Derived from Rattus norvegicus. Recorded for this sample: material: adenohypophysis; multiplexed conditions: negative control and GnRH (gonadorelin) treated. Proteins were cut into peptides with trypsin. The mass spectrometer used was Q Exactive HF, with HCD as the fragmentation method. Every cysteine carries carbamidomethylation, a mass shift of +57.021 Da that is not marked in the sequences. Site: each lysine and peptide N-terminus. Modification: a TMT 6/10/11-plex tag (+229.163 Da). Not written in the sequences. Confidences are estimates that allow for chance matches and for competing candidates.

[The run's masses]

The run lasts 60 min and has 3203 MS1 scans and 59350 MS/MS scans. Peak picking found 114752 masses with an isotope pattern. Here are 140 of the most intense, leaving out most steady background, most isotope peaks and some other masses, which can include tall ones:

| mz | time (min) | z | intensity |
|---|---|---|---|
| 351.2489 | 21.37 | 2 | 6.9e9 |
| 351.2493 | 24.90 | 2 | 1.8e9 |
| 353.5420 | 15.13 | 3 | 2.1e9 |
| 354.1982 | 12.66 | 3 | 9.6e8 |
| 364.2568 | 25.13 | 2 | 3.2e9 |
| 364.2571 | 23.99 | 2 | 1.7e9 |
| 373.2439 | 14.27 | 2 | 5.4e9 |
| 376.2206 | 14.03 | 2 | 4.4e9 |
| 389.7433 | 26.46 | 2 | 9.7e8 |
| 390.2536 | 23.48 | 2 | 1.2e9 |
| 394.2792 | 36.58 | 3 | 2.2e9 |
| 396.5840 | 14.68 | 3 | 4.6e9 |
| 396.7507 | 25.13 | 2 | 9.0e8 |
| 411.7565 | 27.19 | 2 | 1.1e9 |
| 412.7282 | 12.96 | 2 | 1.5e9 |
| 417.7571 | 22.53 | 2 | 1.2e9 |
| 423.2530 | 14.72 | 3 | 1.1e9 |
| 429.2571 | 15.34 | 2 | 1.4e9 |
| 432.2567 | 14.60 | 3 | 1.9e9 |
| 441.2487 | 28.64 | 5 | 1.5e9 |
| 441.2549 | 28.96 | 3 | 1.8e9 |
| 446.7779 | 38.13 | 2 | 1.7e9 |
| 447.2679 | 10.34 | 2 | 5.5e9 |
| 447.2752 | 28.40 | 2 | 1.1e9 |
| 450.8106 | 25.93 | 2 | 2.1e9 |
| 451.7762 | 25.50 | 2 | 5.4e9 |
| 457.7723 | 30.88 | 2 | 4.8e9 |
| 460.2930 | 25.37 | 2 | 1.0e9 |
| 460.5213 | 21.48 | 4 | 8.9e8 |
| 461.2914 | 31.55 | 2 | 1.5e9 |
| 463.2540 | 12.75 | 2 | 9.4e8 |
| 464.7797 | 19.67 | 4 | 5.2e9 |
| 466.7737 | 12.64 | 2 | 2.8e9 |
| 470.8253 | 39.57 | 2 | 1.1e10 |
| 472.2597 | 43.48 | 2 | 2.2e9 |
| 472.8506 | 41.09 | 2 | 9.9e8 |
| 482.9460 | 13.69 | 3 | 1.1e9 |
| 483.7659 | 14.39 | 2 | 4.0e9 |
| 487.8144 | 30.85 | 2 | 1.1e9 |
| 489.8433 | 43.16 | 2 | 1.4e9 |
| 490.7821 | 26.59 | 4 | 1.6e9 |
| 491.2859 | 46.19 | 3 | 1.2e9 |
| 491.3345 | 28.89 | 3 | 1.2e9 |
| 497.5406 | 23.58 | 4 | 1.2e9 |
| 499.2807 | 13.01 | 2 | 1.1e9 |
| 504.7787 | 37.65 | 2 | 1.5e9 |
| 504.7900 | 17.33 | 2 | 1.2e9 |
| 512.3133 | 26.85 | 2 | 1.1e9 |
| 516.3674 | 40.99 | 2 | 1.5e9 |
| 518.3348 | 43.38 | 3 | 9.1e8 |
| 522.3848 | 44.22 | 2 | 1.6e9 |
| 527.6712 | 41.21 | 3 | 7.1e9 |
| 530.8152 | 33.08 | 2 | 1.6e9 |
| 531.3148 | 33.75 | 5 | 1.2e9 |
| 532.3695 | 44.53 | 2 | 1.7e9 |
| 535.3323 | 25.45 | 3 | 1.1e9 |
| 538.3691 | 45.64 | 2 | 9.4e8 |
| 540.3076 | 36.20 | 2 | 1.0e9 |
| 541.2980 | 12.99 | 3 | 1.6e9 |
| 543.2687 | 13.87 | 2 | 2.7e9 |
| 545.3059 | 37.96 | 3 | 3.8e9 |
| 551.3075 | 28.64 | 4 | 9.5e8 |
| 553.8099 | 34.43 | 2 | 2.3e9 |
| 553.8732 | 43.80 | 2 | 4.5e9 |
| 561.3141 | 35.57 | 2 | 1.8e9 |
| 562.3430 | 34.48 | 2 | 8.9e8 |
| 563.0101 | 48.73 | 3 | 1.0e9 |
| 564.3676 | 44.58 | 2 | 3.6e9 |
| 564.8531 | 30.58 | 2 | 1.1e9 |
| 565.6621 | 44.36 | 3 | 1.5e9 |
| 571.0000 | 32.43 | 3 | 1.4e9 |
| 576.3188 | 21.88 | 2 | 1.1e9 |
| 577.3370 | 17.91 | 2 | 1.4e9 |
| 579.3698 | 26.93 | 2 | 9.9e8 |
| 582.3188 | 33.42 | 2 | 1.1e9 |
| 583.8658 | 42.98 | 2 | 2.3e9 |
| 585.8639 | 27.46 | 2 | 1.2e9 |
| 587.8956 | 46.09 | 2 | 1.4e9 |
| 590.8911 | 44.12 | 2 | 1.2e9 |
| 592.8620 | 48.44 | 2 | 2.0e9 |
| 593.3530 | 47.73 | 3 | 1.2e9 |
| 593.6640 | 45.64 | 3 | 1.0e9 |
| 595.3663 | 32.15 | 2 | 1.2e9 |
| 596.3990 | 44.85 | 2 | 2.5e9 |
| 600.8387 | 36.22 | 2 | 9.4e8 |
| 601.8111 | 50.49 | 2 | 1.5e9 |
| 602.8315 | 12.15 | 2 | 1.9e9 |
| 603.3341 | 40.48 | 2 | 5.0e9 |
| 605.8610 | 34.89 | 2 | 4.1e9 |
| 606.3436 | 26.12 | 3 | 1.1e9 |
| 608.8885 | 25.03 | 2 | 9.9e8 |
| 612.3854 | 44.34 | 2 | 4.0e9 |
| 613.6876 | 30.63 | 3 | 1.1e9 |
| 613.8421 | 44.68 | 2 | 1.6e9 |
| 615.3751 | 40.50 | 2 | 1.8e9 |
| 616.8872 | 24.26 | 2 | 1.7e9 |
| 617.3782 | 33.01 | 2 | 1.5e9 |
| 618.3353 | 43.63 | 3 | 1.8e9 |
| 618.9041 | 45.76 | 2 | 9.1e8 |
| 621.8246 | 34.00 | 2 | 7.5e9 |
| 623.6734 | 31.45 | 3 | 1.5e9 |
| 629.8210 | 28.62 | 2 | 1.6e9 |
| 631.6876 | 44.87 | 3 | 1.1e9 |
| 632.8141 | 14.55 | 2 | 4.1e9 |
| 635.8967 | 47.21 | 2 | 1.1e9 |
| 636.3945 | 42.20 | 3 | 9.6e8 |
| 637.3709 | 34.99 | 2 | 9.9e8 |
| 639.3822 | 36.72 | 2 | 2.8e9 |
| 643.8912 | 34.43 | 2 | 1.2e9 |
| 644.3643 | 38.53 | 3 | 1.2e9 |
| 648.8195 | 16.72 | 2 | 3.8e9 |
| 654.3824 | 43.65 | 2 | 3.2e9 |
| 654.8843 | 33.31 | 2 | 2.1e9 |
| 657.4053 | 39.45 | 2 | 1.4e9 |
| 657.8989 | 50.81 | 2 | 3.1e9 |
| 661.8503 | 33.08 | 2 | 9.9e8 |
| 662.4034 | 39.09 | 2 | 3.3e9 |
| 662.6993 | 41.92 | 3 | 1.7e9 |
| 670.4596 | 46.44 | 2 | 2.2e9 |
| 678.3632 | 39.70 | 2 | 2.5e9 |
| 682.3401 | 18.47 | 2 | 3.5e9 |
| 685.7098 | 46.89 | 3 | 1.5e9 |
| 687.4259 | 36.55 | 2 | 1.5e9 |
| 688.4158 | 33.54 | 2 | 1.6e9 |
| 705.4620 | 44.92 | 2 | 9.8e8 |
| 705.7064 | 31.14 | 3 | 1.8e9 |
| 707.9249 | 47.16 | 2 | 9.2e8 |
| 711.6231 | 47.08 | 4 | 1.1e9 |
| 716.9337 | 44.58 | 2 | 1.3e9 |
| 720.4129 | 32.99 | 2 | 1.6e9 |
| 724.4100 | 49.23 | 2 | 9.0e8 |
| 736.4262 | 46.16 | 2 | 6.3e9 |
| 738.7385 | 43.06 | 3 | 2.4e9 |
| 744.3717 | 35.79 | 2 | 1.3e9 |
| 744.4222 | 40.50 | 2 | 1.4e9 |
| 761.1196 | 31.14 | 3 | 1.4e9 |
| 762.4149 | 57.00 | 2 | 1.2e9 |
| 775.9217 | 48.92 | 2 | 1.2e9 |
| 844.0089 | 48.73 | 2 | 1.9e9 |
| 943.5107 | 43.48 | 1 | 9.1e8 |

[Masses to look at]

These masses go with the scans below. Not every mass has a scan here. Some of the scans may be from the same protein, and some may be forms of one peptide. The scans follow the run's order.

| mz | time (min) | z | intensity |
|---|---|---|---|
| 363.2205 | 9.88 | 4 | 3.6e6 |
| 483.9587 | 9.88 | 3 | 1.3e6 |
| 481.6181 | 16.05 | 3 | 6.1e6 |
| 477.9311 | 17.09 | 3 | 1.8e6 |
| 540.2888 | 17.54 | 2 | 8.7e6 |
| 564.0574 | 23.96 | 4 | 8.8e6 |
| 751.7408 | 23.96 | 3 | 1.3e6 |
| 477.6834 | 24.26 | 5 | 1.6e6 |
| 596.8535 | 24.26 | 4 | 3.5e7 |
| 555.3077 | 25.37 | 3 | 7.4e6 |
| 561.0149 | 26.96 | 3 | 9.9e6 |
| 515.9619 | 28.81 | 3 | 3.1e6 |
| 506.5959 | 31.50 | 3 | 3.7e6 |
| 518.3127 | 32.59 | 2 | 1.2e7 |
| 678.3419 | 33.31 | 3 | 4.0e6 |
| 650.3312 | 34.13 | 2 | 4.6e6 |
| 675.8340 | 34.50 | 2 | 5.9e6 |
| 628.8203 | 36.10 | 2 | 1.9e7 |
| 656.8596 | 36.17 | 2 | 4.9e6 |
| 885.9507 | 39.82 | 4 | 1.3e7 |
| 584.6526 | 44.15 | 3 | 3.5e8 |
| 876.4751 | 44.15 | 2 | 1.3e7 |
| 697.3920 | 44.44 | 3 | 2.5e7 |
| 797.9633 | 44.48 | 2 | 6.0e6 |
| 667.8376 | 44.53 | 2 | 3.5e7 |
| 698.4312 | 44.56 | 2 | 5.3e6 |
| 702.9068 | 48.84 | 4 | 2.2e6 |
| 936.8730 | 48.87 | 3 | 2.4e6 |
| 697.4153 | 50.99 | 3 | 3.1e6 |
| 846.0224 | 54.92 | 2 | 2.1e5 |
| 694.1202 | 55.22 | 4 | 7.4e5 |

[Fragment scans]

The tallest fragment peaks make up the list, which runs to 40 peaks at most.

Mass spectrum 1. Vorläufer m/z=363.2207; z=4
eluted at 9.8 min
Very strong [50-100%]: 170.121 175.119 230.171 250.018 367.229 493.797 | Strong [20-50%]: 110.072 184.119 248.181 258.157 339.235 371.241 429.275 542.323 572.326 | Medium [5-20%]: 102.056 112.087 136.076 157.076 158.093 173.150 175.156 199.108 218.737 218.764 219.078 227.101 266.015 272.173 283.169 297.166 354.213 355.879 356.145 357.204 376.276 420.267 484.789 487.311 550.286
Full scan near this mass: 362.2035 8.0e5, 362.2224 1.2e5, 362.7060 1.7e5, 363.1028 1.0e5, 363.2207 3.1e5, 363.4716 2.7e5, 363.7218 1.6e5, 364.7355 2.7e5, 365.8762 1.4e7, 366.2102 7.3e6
Candidate: HPEEKPVR
Match confidence: 99%
Marked peaks: immonium E (102.056), immonium H (110.072), immonium R-NH3 (112.087), y1-NH3 (158.093), y1 (175.119), b1(2+) (184.119), internal PE-CO (199.108), internal PE (227.101), tag ion (230.171), b3(2+) (297.166), a1 (339.235), y3-NH3 (354.213), internal PEE (356.145), b1 (367.229), y3 (371.241), y5-H2O(2+) (420.267), y5(2+) (429.275), y6-H2O(2+) (484.789), internal EK (487.311), y6(2+) (493.797), y7(2+) (542.323)

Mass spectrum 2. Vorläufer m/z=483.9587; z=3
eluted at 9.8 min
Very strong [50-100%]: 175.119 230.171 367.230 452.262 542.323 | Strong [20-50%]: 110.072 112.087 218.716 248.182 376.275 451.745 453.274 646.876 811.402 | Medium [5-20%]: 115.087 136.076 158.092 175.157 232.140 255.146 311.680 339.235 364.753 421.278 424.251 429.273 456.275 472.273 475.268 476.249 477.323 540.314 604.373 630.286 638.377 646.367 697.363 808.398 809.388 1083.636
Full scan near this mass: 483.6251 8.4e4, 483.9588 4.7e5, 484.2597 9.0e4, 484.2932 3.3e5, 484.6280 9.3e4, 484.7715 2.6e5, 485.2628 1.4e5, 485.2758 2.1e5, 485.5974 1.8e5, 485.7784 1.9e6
The same neutral mass as scan 1, in a different charge state and at about the same time. The peaks in common include that scan's b1, y1, y5(2+) and y7(2+).
Candidate: HPEEKPVR
Match confidence: 98%
Marked peaks: immonium H (110.072), immonium R-NH3 (112.087), y1-NH3 (158.092), y1 (175.119), tag ion (230.171), a1 (339.235), y4(2+) (364.753), b1 (367.230), y5(2+) (429.273), b5(2+) (540.314), y7(2+) (542.323), b7(2+) (638.377), y7 (1083.636)

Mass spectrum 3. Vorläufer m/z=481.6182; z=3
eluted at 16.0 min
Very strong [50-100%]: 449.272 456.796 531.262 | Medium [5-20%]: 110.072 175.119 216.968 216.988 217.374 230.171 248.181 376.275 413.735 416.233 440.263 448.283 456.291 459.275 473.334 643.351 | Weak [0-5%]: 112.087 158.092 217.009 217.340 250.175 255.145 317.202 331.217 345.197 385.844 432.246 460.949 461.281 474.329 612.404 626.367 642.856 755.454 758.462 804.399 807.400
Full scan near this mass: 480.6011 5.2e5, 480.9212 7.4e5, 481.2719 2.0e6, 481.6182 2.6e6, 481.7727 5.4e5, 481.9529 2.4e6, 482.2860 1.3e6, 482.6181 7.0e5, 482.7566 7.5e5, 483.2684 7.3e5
Candidate: ADDPSVRPK
Match confidence: 55%
Marked peaks: immonium R-NH3 (112.087), tag ion (230.171), y1 (376.275), b2 (416.233), internal PSVR (440.263), y6-NH3(2+) (448.283), y6(2+) (456.796), y2 (473.334), b3 (531.262), y3-NH3 (612.404)

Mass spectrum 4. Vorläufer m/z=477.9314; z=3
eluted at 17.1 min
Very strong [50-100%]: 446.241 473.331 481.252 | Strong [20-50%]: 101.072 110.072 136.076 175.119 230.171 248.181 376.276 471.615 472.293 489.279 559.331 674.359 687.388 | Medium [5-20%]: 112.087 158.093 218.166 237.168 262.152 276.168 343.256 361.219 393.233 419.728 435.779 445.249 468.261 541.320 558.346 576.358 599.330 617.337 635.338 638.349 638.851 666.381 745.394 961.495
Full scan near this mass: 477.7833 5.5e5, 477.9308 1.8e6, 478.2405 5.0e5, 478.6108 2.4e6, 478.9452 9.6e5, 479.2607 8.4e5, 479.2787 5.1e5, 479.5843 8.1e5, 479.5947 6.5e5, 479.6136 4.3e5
Candidate: LESQAGQQVSR
Match confidence: 99%
Marked peaks: immonium Q (101.072), immonium R-NH3 (112.087), y1-NH3 (158.093), y1 (175.119), tag ion (230.171), y2 (262.152), b1 (343.256), y3 (361.219), b2 (472.293), y4 (489.279), b3-H2O (541.320), b3 (559.331), y5-H2O (599.330), y5 (617.337), y6 (674.359), b4 (687.388), y7 (745.394)

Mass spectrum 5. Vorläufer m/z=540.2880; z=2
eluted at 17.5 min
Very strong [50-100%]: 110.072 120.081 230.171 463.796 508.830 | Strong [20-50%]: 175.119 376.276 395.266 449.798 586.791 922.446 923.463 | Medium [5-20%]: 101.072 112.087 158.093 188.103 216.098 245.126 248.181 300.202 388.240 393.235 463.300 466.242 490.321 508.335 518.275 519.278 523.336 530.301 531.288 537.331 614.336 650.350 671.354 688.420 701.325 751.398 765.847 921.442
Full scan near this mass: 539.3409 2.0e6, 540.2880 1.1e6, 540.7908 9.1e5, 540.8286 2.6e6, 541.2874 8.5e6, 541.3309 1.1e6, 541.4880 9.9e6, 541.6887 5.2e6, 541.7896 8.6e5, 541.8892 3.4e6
Candidate: GTPEGFSR
Match confidence: 98%
Marked peaks: immonium R-NH3 (112.087), immonium F (120.081), y1-NH3 (158.093), y1 (175.119), tag ion (230.171), y2-NH3 (245.126), b2 (388.240), y4 (466.242), precursor-H2O(2+) (531.288), b4 (614.336), b5 (671.354)

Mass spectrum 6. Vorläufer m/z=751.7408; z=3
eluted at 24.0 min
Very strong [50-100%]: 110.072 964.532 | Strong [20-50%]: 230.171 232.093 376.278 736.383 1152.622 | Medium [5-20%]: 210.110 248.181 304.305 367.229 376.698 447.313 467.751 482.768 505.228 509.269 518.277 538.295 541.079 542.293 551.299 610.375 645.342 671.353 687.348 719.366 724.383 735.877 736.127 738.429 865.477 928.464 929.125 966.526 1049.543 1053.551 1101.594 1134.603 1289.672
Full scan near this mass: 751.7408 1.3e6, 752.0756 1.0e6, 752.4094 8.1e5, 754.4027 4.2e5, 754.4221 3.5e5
Candidate: HGAGAEISTVHPEQYAK
Match confidence: 99%
Marked peaks: immonium H (110.072), tag ion (230.171), b1 (367.229), y1 (376.278), b6(2+) (376.698), y2 (447.313), b8-H2O(2+) (467.751), y6(2+) (482.768), b9-H2O(2+) (518.277), y7-H2O(2+) (542.293), y7(2+) (551.299), y3 (610.375), b11(2+) (645.342), y4 (738.429), b7 (865.477), y6 (964.532), b9 (1053.551), y7 (1101.594), b10-H2O (1134.603), b10 (1152.622), b11 (1289.672)

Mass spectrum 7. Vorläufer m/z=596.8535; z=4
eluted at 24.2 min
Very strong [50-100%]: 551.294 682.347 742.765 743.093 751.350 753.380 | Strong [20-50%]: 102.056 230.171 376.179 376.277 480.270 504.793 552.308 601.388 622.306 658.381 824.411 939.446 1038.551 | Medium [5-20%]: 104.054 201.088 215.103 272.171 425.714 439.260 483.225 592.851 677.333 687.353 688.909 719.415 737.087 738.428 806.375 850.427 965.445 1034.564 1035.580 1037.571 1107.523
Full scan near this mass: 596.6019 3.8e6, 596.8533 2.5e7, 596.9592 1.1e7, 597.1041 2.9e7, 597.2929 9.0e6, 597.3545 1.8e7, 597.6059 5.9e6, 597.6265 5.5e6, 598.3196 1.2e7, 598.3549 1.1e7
Candidate: EKYEATVEENKK
Match confidence: 60%
Marked peaks: immonium E (102.056), tag ion (230.171), y1 (376.277), b4(2+) (504.793), y8(2+) (688.909)

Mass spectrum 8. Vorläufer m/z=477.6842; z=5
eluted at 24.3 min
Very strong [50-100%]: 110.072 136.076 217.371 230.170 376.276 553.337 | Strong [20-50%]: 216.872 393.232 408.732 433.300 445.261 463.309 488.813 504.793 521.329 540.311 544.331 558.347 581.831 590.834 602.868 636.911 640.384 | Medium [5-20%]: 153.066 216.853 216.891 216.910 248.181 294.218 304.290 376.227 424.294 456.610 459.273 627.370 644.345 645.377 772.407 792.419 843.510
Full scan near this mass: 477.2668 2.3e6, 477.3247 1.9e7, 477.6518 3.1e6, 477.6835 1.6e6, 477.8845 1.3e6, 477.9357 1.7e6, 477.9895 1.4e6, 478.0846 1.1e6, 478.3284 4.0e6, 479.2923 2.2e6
Candidate: EKYEATVEENKK
Match confidence: 99%
Marked peaks: immonium Y (136.076), tag ion (230.170), y1 (376.276), y3(2+) (424.294), y4(2+) (488.813), b4(2+) (504.793), b5(2+) (540.311), y5-H2O(2+) (544.331), y5(2+) (553.337), b6-H2O(2+) (581.831), b6(2+) (590.834), y6(2+) (602.868)

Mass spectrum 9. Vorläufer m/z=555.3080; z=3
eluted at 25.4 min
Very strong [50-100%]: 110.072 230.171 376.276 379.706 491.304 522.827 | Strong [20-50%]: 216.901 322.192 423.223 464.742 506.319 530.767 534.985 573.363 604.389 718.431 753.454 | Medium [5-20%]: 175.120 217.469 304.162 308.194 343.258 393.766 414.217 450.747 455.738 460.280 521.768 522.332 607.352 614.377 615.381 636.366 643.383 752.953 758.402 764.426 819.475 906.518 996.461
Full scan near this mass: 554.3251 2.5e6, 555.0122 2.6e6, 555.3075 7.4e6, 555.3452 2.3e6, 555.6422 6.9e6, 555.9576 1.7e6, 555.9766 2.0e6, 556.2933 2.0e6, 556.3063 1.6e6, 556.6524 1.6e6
Candidate: LYHDSTNIDK
Match confidence: 99%
Marked peaks: immonium H (110.072), tag ion (230.171), b3(2+) (322.192), b1 (343.258), y1 (376.276), b4(2+) (379.706), b5-H2O(2+) (414.217), b5(2+) (423.223), b6-H2O(2+) (464.742), y2 (491.304), b2 (506.319), b7-H2O(2+) (521.768), b7(2+) (530.767), y3 (604.389), a3 (615.381), b3 (643.383), y4 (718.431), b4 (758.402), y5 (819.475), y6 (906.518)

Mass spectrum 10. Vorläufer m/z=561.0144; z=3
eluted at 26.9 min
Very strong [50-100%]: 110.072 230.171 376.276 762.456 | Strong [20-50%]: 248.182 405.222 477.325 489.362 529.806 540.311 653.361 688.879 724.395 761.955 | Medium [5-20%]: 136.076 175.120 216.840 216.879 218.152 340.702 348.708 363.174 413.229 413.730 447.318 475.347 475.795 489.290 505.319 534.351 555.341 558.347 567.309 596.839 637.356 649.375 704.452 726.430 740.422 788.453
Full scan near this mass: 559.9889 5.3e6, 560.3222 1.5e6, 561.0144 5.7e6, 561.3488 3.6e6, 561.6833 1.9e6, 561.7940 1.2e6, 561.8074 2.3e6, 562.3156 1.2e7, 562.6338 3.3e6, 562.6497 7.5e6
Candidate: KFNESQIK
Match confidence: 90%
Marked peaks: tag ion (230.171), y1 (376.276), b4(2+) (489.290), y2 (489.362), precursor-NH3(3+) (555.341), b6(2+) (596.839), y4 (704.452)

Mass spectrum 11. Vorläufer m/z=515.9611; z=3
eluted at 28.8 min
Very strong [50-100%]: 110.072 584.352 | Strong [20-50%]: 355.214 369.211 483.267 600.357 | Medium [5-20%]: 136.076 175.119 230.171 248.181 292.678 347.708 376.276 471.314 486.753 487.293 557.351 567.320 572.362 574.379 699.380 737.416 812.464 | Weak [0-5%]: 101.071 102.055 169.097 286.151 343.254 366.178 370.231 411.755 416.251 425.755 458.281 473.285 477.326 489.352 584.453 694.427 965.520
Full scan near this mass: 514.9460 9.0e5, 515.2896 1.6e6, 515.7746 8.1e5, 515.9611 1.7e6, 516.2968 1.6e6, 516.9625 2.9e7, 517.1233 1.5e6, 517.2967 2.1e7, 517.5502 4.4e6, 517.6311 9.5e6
Candidate: DIVHYDPTK
Match confidence: 95%
Marked peaks: immonium H (110.072), immonium Y (136.076), tag ion (230.171), b4(2+) (347.708), y1 (376.276), b2 (458.281), y2 (477.326), b6(2+) (486.753), b3 (557.351), y3 (574.379)

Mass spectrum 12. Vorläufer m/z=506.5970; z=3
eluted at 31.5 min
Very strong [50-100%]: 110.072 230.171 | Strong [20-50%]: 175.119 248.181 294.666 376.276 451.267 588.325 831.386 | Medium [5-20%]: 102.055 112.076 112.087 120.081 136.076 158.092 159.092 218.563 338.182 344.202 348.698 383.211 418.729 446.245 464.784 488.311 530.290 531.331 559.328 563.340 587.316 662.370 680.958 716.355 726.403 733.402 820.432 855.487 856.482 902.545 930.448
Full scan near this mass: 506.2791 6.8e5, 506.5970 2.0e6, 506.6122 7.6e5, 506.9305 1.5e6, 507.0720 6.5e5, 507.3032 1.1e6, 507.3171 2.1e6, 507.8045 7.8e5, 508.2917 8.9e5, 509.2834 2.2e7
Candidate: GWGGEDVHLYR
Match confidence: 99%
Marked peaks: immonium E (102.055), immonium H (110.072), immonium R-NH3 (112.087), immonium Y (136.076), y1-NH3 (158.092), immonium W (159.092), y1 (175.119), tag ion (230.171), y4(2+) (294.666), y2 (338.182), y5(2+) (344.202), y3 (451.267), b3 (530.290), b4 (587.316), y4 (588.325), b5 (716.355), b6 (831.386), b7 (930.448)

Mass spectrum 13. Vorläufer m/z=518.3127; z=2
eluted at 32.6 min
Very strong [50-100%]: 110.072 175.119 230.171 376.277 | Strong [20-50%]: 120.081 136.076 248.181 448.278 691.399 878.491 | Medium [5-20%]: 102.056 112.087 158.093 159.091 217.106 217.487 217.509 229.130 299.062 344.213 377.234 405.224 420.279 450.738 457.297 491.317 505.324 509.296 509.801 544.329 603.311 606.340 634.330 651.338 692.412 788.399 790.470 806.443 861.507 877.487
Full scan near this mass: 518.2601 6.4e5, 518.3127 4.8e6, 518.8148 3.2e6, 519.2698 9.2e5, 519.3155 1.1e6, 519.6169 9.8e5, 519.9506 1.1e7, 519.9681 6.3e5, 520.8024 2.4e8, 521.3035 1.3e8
Candidate: NLSFVAR
Match confidence: 99%
Marked peaks: immonium R-NH3 (112.087), immonium F (120.081), y1-NH3 (158.093), y1 (175.119), y2-NH3 (229.130), tag ion (230.171), b1 (344.213), b2 (457.297), precursor-NH3(2+) (509.801), b3 (544.329), b4 (691.399), y6 (692.412), b5 (790.470), b6 (861.507)

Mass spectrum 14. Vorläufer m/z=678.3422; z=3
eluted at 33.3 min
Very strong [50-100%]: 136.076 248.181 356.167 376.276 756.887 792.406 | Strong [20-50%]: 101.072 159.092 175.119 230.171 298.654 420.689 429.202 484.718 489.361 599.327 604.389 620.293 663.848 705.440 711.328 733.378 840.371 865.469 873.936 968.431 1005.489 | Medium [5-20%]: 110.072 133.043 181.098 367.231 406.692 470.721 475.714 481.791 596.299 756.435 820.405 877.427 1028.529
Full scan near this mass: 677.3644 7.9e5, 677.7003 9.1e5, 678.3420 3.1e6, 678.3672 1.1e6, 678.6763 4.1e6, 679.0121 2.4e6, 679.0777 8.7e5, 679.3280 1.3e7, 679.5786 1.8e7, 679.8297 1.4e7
Candidate: ETCLSGQYCTDIK
Match confidence: 99%
Marked peaks: immonium Q (101.072), immonium C(cam) (133.043), immonium Y (136.076), tag ion (230.171), y1 (376.276), y2 (489.361), y3 (604.389), b3 (620.293), y4 (705.440), b4 (733.378), b5 (820.405), y5 (865.469), b6 (877.427), b7 (1005.489), y6 (1028.529)

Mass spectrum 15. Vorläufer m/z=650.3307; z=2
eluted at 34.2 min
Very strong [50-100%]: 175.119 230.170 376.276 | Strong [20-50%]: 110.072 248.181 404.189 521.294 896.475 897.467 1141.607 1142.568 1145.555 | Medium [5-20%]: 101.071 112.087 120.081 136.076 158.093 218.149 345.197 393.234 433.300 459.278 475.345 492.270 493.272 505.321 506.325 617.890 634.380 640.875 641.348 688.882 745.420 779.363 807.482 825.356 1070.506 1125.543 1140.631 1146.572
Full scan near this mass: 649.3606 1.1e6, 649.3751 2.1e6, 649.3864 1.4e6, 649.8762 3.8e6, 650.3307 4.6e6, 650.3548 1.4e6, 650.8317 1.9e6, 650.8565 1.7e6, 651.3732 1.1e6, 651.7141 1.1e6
Candidate: YQLFDNDR
Match confidence: 95%
Marked peaks: immonium Q (101.071), immonium R-NH3 (112.087), immonium F (120.081), immonium Y (136.076), y1-NH3 (158.093), y1 (175.119), tag ion (230.170), b1 (393.234), y3 (404.189), b2 (521.294), b3 (634.380), y6 (779.363), b5 (896.475), b7 (1125.543)

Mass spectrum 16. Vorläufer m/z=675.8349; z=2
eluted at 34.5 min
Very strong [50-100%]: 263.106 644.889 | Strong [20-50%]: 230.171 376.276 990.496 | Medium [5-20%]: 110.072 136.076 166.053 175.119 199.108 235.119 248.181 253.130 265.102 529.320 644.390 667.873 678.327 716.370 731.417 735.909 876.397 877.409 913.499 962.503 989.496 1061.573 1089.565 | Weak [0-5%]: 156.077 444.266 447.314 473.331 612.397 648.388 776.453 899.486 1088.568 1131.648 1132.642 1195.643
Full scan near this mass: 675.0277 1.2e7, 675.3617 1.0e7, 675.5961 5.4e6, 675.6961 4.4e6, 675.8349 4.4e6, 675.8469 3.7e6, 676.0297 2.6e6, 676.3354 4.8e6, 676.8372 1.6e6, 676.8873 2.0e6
Candidate: VDGQSCLVPM[Oxidation]
Match confidence: 98%
Marked peaks: y1 (166.053), y2-CH4SO (199.108), tag ion (230.171), y2 (263.106), b2 (444.266), b5 (716.370), b6 (876.397), b7 (989.496), b8 (1088.568)

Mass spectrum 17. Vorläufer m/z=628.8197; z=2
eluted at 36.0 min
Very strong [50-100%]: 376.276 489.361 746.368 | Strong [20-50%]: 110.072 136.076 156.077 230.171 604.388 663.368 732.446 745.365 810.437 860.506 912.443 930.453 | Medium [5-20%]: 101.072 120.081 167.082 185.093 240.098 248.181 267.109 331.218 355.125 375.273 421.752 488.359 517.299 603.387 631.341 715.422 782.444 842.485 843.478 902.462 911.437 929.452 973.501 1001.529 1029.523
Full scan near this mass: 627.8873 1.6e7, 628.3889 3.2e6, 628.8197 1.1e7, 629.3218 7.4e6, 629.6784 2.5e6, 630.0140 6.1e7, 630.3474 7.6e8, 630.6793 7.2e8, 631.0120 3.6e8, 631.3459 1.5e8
Candidate: FATNFYQH
Match confidence: 98%
Marked peaks: immonium Q (101.072), immonium H (110.072), immonium F (120.081), immonium Y (136.076), y1 (156.077), tag ion (230.171), y2-NH3 (267.109), b4 (663.368), a5 (782.444), b5 (810.437), b6 (973.501)

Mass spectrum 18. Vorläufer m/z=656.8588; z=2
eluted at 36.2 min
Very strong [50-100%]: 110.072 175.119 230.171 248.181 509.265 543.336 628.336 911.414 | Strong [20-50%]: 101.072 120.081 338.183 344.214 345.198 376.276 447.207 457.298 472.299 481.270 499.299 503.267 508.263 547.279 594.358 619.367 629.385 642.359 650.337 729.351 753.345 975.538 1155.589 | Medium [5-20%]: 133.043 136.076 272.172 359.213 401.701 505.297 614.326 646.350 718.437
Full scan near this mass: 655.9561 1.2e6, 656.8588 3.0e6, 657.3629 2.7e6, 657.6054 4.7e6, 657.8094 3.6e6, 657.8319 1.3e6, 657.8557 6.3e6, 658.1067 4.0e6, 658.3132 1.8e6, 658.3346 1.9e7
Candidate: EFIVQEYR
Match confidence: 98%
Marked peaks: immonium Q (101.072), immonium F (120.081), immonium Y (136.076), y1 (175.119), tag ion (230.171), y2 (338.183), b1 (359.213), b3 (619.367), b4 (718.437), b6 (975.538)

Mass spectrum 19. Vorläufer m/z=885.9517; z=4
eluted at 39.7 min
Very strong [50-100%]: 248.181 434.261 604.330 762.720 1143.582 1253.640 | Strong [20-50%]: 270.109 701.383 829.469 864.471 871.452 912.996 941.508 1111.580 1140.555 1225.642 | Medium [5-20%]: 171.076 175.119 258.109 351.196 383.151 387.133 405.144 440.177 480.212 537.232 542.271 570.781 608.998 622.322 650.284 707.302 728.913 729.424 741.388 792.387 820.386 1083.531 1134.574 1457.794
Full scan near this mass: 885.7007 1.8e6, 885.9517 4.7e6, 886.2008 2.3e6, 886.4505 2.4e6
Candidate: not identified

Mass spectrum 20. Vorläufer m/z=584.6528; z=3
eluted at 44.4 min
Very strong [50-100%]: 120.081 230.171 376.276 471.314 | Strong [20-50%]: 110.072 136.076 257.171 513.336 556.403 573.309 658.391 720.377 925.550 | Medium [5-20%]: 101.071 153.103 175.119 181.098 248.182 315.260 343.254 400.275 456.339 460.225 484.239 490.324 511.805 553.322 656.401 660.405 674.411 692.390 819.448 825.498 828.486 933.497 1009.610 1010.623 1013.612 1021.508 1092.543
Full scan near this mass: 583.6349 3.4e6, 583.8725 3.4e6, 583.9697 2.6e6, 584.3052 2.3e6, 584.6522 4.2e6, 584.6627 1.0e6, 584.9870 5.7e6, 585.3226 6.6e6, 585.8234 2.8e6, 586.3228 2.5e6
Candidate: DDLFVSDAFHK
Match confidence: 99%
Marked peaks: immonium H (110.072), immonium F (120.081), tag ion (230.171), y2(2+) (257.171), y1 (376.276), b2 (460.225), y2 (513.336), b3 (573.309), y3 (660.405), b4 (720.377), b5 (819.448), y6 (933.497), b7 (1021.508), b8 (1092.543)

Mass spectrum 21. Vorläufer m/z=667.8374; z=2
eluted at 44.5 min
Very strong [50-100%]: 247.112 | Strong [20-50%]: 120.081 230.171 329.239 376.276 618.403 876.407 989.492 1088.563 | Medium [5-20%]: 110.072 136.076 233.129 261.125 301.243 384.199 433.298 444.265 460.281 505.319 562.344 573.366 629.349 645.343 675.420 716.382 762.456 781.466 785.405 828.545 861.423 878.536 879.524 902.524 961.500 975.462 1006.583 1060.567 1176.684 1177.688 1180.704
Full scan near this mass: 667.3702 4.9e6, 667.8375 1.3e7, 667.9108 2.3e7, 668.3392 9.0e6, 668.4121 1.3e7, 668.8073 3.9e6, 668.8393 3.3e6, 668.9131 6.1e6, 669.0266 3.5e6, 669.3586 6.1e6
Against scan 16, the neutral mass is about 15.99 Da lighter. Recurring here: scan 16's b2, b5, b6, b7 and b8. Shifted by that mass: scan 16's y2 to 247.112.
Candidate: VDGQSCLVPM
Match confidence: 99%
Marked peaks: tag ion (230.171), y2 (247.112), a1 (301.243), b1 (329.239), b2 (444.265), b4 (629.349), b5 (716.382), b6 (876.407), a7 (961.500), b7 (989.492), a8 (1060.567), b8 (1088.563)

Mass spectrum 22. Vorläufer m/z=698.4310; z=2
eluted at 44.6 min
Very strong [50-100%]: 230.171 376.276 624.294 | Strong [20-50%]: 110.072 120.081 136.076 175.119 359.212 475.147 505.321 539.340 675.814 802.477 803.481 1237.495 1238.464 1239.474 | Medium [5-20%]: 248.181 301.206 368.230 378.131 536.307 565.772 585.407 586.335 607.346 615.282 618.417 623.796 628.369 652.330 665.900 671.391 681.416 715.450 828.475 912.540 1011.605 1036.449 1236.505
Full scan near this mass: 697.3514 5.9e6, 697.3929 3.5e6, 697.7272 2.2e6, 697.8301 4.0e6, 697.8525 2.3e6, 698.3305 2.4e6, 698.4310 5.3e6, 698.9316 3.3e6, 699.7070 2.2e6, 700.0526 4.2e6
Candidate: ALQELGAVPLR
Match confidence: 90%
Marked peaks: y1 (175.119), tag ion (230.171), b1 (301.206), y3-NH3 (368.230), b4 (671.391), b7 (912.540), b8 (1011.605)

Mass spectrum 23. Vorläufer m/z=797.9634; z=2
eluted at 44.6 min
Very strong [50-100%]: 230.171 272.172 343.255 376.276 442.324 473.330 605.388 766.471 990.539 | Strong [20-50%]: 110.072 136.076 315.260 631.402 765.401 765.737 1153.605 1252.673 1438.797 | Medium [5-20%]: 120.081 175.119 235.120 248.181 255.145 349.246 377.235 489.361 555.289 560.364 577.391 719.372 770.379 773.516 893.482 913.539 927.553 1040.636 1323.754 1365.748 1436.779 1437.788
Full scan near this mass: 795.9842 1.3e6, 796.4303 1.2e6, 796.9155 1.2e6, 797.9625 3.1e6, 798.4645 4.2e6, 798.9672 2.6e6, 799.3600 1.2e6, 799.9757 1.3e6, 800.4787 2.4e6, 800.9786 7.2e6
Candidate: IVYPPQLPGEPR
Match confidence: 99%
Marked peaks: immonium Y (136.076), y1 (175.119), tag ion (230.171), y2-NH3 (255.145), y2 (272.172), a1 (315.260), b1 (343.255), b2 (442.324), y5 (555.289), a3 (577.391), b3 (605.388), y8 (893.482), b6 (927.553), y9 (990.539), b7 (1040.636), y10 (1153.605), y11 (1252.673), b10 (1323.754)

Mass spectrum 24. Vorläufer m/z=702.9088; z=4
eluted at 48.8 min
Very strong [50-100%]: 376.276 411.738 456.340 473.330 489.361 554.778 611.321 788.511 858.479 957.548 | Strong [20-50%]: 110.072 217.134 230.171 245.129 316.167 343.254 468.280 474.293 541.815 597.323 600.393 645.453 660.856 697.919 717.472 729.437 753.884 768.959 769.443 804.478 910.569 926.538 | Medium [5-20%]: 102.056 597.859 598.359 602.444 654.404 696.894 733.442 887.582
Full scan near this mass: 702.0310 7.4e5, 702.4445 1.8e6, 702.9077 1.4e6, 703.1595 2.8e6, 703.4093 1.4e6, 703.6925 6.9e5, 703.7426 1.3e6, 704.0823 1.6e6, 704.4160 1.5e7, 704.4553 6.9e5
Candidate: VASLEEVPFAAASIGQVHQGVLK
Match confidence: 99%
Marked peaks: immonium E (102.056), immonium H (110.072), tag ion (230.171), internal PFA (316.167), y1 (376.276), y2 (489.361), y9(2+) (597.859), y9(2+) iso1 (598.359), b4 (600.393), y4 (645.453), y10(2+) (654.404), y11(2+) (697.919), b5 (729.437), y12(2+) (733.442), y13(2+) (768.959), y14(2+) (804.478), b6 (858.479), y6 (910.569), y16(2+) (926.538), b7 (957.548)
Further peaks fit a co-eluting peptide: DVPIDHSDLVADLLK, 3+, precursor 703.41. Ions: y3 (602.444), y4 (717.472), y5 (788.511), y6 (887.582)

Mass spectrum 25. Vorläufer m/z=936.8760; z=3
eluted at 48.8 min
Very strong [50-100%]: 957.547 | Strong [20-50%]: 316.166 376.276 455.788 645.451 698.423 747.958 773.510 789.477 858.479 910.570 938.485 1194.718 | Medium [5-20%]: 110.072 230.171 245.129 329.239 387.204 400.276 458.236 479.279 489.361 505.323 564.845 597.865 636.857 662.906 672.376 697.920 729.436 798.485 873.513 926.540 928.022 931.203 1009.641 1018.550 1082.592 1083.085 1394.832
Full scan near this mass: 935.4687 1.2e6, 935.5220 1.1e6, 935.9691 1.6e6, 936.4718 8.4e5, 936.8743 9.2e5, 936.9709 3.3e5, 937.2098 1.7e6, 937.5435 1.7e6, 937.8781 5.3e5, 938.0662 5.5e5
The same neutral mass as scan 24, in a different charge state and at about the same time. The peaks in common include that scan's b7, y1, y2, y4, y6, y9(2+), y11(2+) and y16(2+).
Candidate: VASLEEVPFAAASIGQVHQGVLK
Match confidence: 99%
Marked peaks: immonium H (110.072), tag ion (230.171), internal PF (245.129), internal PFA (316.166), b1 (329.239), y1 (376.276), internal PFAA (387.204), b2 (400.276), y6(2+) (455.788), y2 (489.361), y7(2+) (505.323), y9(2+) (597.865), y4 (645.451), y11(2+) (697.920), b5 (729.436), y5 (773.510), b6 (858.479), y6 (910.570), y16(2+) (926.540), precursor-NH3(3+) (931.203), b7 (957.547), y7 (1009.641), b18(2+) (1018.550), b19(2+) (1082.592), b19(2+) iso1 (1083.085), y9 (1194.718), y11 (1394.832)

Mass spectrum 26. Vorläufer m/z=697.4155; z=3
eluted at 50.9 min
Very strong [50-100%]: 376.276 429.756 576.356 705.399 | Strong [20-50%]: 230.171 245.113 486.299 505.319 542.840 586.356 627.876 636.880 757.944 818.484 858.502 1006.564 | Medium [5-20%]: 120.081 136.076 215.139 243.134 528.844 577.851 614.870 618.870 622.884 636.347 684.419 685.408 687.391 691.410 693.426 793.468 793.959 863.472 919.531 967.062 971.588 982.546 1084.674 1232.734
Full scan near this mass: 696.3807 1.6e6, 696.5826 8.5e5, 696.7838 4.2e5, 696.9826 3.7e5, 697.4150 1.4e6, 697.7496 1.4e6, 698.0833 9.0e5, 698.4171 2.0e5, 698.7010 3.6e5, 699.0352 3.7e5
Candidate: RIPFDLLSTLEAEK
Match confidence: 99%
Marked peaks: immonium F (120.081), internal TL (215.139), tag ion (230.171), internal LE (243.134), y1 (376.276), b5(2+) (429.756), b6(2+) (486.299), y2 (505.319), b7(2+) (542.840), y3 (576.356), b8(2+) (586.356), b9-H2O(2+) (627.876), b9(2+) (636.880), b10-H2O(2+) (684.419), y4-H2O (687.391), precursor-H2O(3+) (691.410), b10(2+) (693.426), y4 (705.399), b11(2+) (757.944), b12(2+) (793.468), y5 (818.484), b5 (858.502), y6 (919.531), b6 (971.588), y7 (1006.564), b7 (1084.674), y9 (1232.734)

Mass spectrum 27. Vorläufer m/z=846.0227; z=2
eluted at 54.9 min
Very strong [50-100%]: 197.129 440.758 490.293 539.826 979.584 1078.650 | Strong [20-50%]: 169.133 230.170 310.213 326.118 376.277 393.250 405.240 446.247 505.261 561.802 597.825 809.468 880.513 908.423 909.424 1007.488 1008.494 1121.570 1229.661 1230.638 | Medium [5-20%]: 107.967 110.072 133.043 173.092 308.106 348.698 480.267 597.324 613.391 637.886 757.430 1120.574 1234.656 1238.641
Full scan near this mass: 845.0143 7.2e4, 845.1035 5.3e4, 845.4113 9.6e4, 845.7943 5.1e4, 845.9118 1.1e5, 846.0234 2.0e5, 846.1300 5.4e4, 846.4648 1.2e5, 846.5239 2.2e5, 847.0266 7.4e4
Candidate: TDLHLAVVPVLTAL
Match confidence: 80%
Marked peaks: immonium H (110.072), tag ion (230.170), internal PVL (310.213), b2 (446.247), b7(2+) (490.293), b8(2+) (539.826), y6 (613.391), b10(2+) (637.886), b5 (809.468), b6 (880.513), b7 (979.584), b8 (1078.650)

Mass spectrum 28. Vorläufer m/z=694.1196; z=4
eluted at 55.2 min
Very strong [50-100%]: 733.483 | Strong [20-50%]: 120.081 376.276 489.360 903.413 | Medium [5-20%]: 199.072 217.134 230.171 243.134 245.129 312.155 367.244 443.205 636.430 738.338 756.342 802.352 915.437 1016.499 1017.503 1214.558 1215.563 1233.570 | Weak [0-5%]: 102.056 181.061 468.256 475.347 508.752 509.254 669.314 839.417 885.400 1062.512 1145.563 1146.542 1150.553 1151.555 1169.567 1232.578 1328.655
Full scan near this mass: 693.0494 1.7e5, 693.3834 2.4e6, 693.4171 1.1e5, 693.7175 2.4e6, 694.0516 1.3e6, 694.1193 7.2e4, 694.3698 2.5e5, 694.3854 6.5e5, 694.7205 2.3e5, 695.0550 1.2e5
Candidate: NDNDNIFLSPLSISTAFAM[Oxidation]TK
Match confidence: 60%
Marked peaks: immonium F (120.081), tag ion (230.171), y1 (376.276), b5 (802.352), b6 (915.437), b7 (1062.512)
Further peaks fit a co-eluting peptide: M[Oxidation]YESFIESLPFLK, 3+, precursor 693.38. Ions: y2 (489.360), y3 (636.430), b3 (669.314), y4 (733.483), b4 (756.342), b5 (903.413), b6 (1016.499), b8 (1232.578)

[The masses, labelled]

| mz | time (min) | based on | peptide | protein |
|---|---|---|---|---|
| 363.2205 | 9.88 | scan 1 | HPEEKPVR | Csgalnact2 |
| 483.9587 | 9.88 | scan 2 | HPEEKPVR | Csgalnact2 |
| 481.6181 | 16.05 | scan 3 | ADDPSVRPK (uncertain) | Magee1, if the peptide is right |
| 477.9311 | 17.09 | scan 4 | LESQAGQQVSR | Tsc2 |
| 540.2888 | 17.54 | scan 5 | GTPEGFSR | Tsc2 |
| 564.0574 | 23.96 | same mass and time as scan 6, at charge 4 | HGAGAEISTVHPEQYAK | Pip4k2c |
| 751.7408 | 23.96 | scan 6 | HGAGAEISTVHPEQYAK | Pip4k2c |
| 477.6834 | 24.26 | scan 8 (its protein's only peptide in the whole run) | EKYEATVEENKK | Mycbp (rests on one peptide) |
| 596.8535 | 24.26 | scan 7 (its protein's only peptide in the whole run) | EKYEATVEENKK (uncertain) | Mycbp, if the peptide is right (rests on one peptide) |
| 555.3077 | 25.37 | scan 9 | LYHDSTNIDK | Arhgap5 |
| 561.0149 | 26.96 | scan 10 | KFNESQIK | Arhgap5 |
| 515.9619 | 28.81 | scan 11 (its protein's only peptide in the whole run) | DIVHYDPTK | Nol8 (rests on one peptide) |
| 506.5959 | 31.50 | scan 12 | GWGGEDVHLYR | Csgalnact2 |
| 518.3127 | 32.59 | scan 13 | NLSFVAR | Tsc2 |
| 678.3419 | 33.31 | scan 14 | ETCLSGQYCTDIK | Arhgap5 |
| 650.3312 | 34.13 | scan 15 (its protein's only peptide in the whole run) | YQLFDNDR | Nutf2 (rests on one peptide) |
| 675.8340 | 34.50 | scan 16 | VDGQSCLVPM[Oxidation] | Antithrombin-III (A6ID68) |
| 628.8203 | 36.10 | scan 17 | FATNFYQH | Antithrombin-III (A6ID68) |
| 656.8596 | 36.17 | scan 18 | EFIVQEYR | Magee1 |
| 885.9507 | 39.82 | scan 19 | unknown | - |
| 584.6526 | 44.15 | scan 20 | DDLFVSDAFHK | Antithrombin-III (A6ID68) |
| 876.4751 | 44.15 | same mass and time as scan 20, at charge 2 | DDLFVSDAFHK | Antithrombin-III (A6ID68) |
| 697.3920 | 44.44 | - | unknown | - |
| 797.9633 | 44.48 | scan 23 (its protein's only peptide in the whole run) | IVYPPQLPGEPR | Mrpl22 (rests on one peptide) |
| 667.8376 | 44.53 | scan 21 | VDGQSCLVPM | Antithrombin-III (A6ID68) |
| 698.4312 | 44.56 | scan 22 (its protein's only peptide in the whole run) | ALQELGAVPLR | Mthfsd (rests on one peptide) |
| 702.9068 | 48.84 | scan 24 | VASLEEVPFAAASIGQVHQGVLK | Coq8b |
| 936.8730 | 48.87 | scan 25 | VASLEEVPFAAASIGQVHQGVLK | Coq8b |
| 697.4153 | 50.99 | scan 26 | RIPFDLLSTLEAEK | Arhgap5 |
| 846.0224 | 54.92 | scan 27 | TDLHLAVVPVLTAL (uncertain) | Tsc2, if the peptide is right |
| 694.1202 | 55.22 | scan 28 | NDNDNIFLSPLSISTAFAM[Oxidation]TK (uncertain) | Antithrombin-III (A6ID68), if the peptide is right |

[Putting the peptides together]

- Scans 1, 2 and 12: 2 peptides of Hexosyltransferase (Csgalnact2, A6IL55). These scans cover residues 166-173 and 454-464 of its 542 residues.
- Scans 4, 5 and 13: 3 peptides of Tuberin (Tsc2, P49816). These scans cover residues 752-759, 1112-1122 and 1709-1715 of its 1809 residues. Scan 27 may belong here too.
- Scans 9, 10, 14 and 26: 4 peptides of Rho GTPase-activating protein 5 (Arhgap5, A6HBI5). These scans cover residues 399-412, 555-567, 586-595 and 740-747 of its 1503 residues.
- Scans 16, 17, 20 and 21: 3 peptides of Antithrombin-III (rCG_45963, A6ID68). These scans cover residues 59-66, 243-252 and 361-371 of its 433 residues. Scan 28 may belong here too.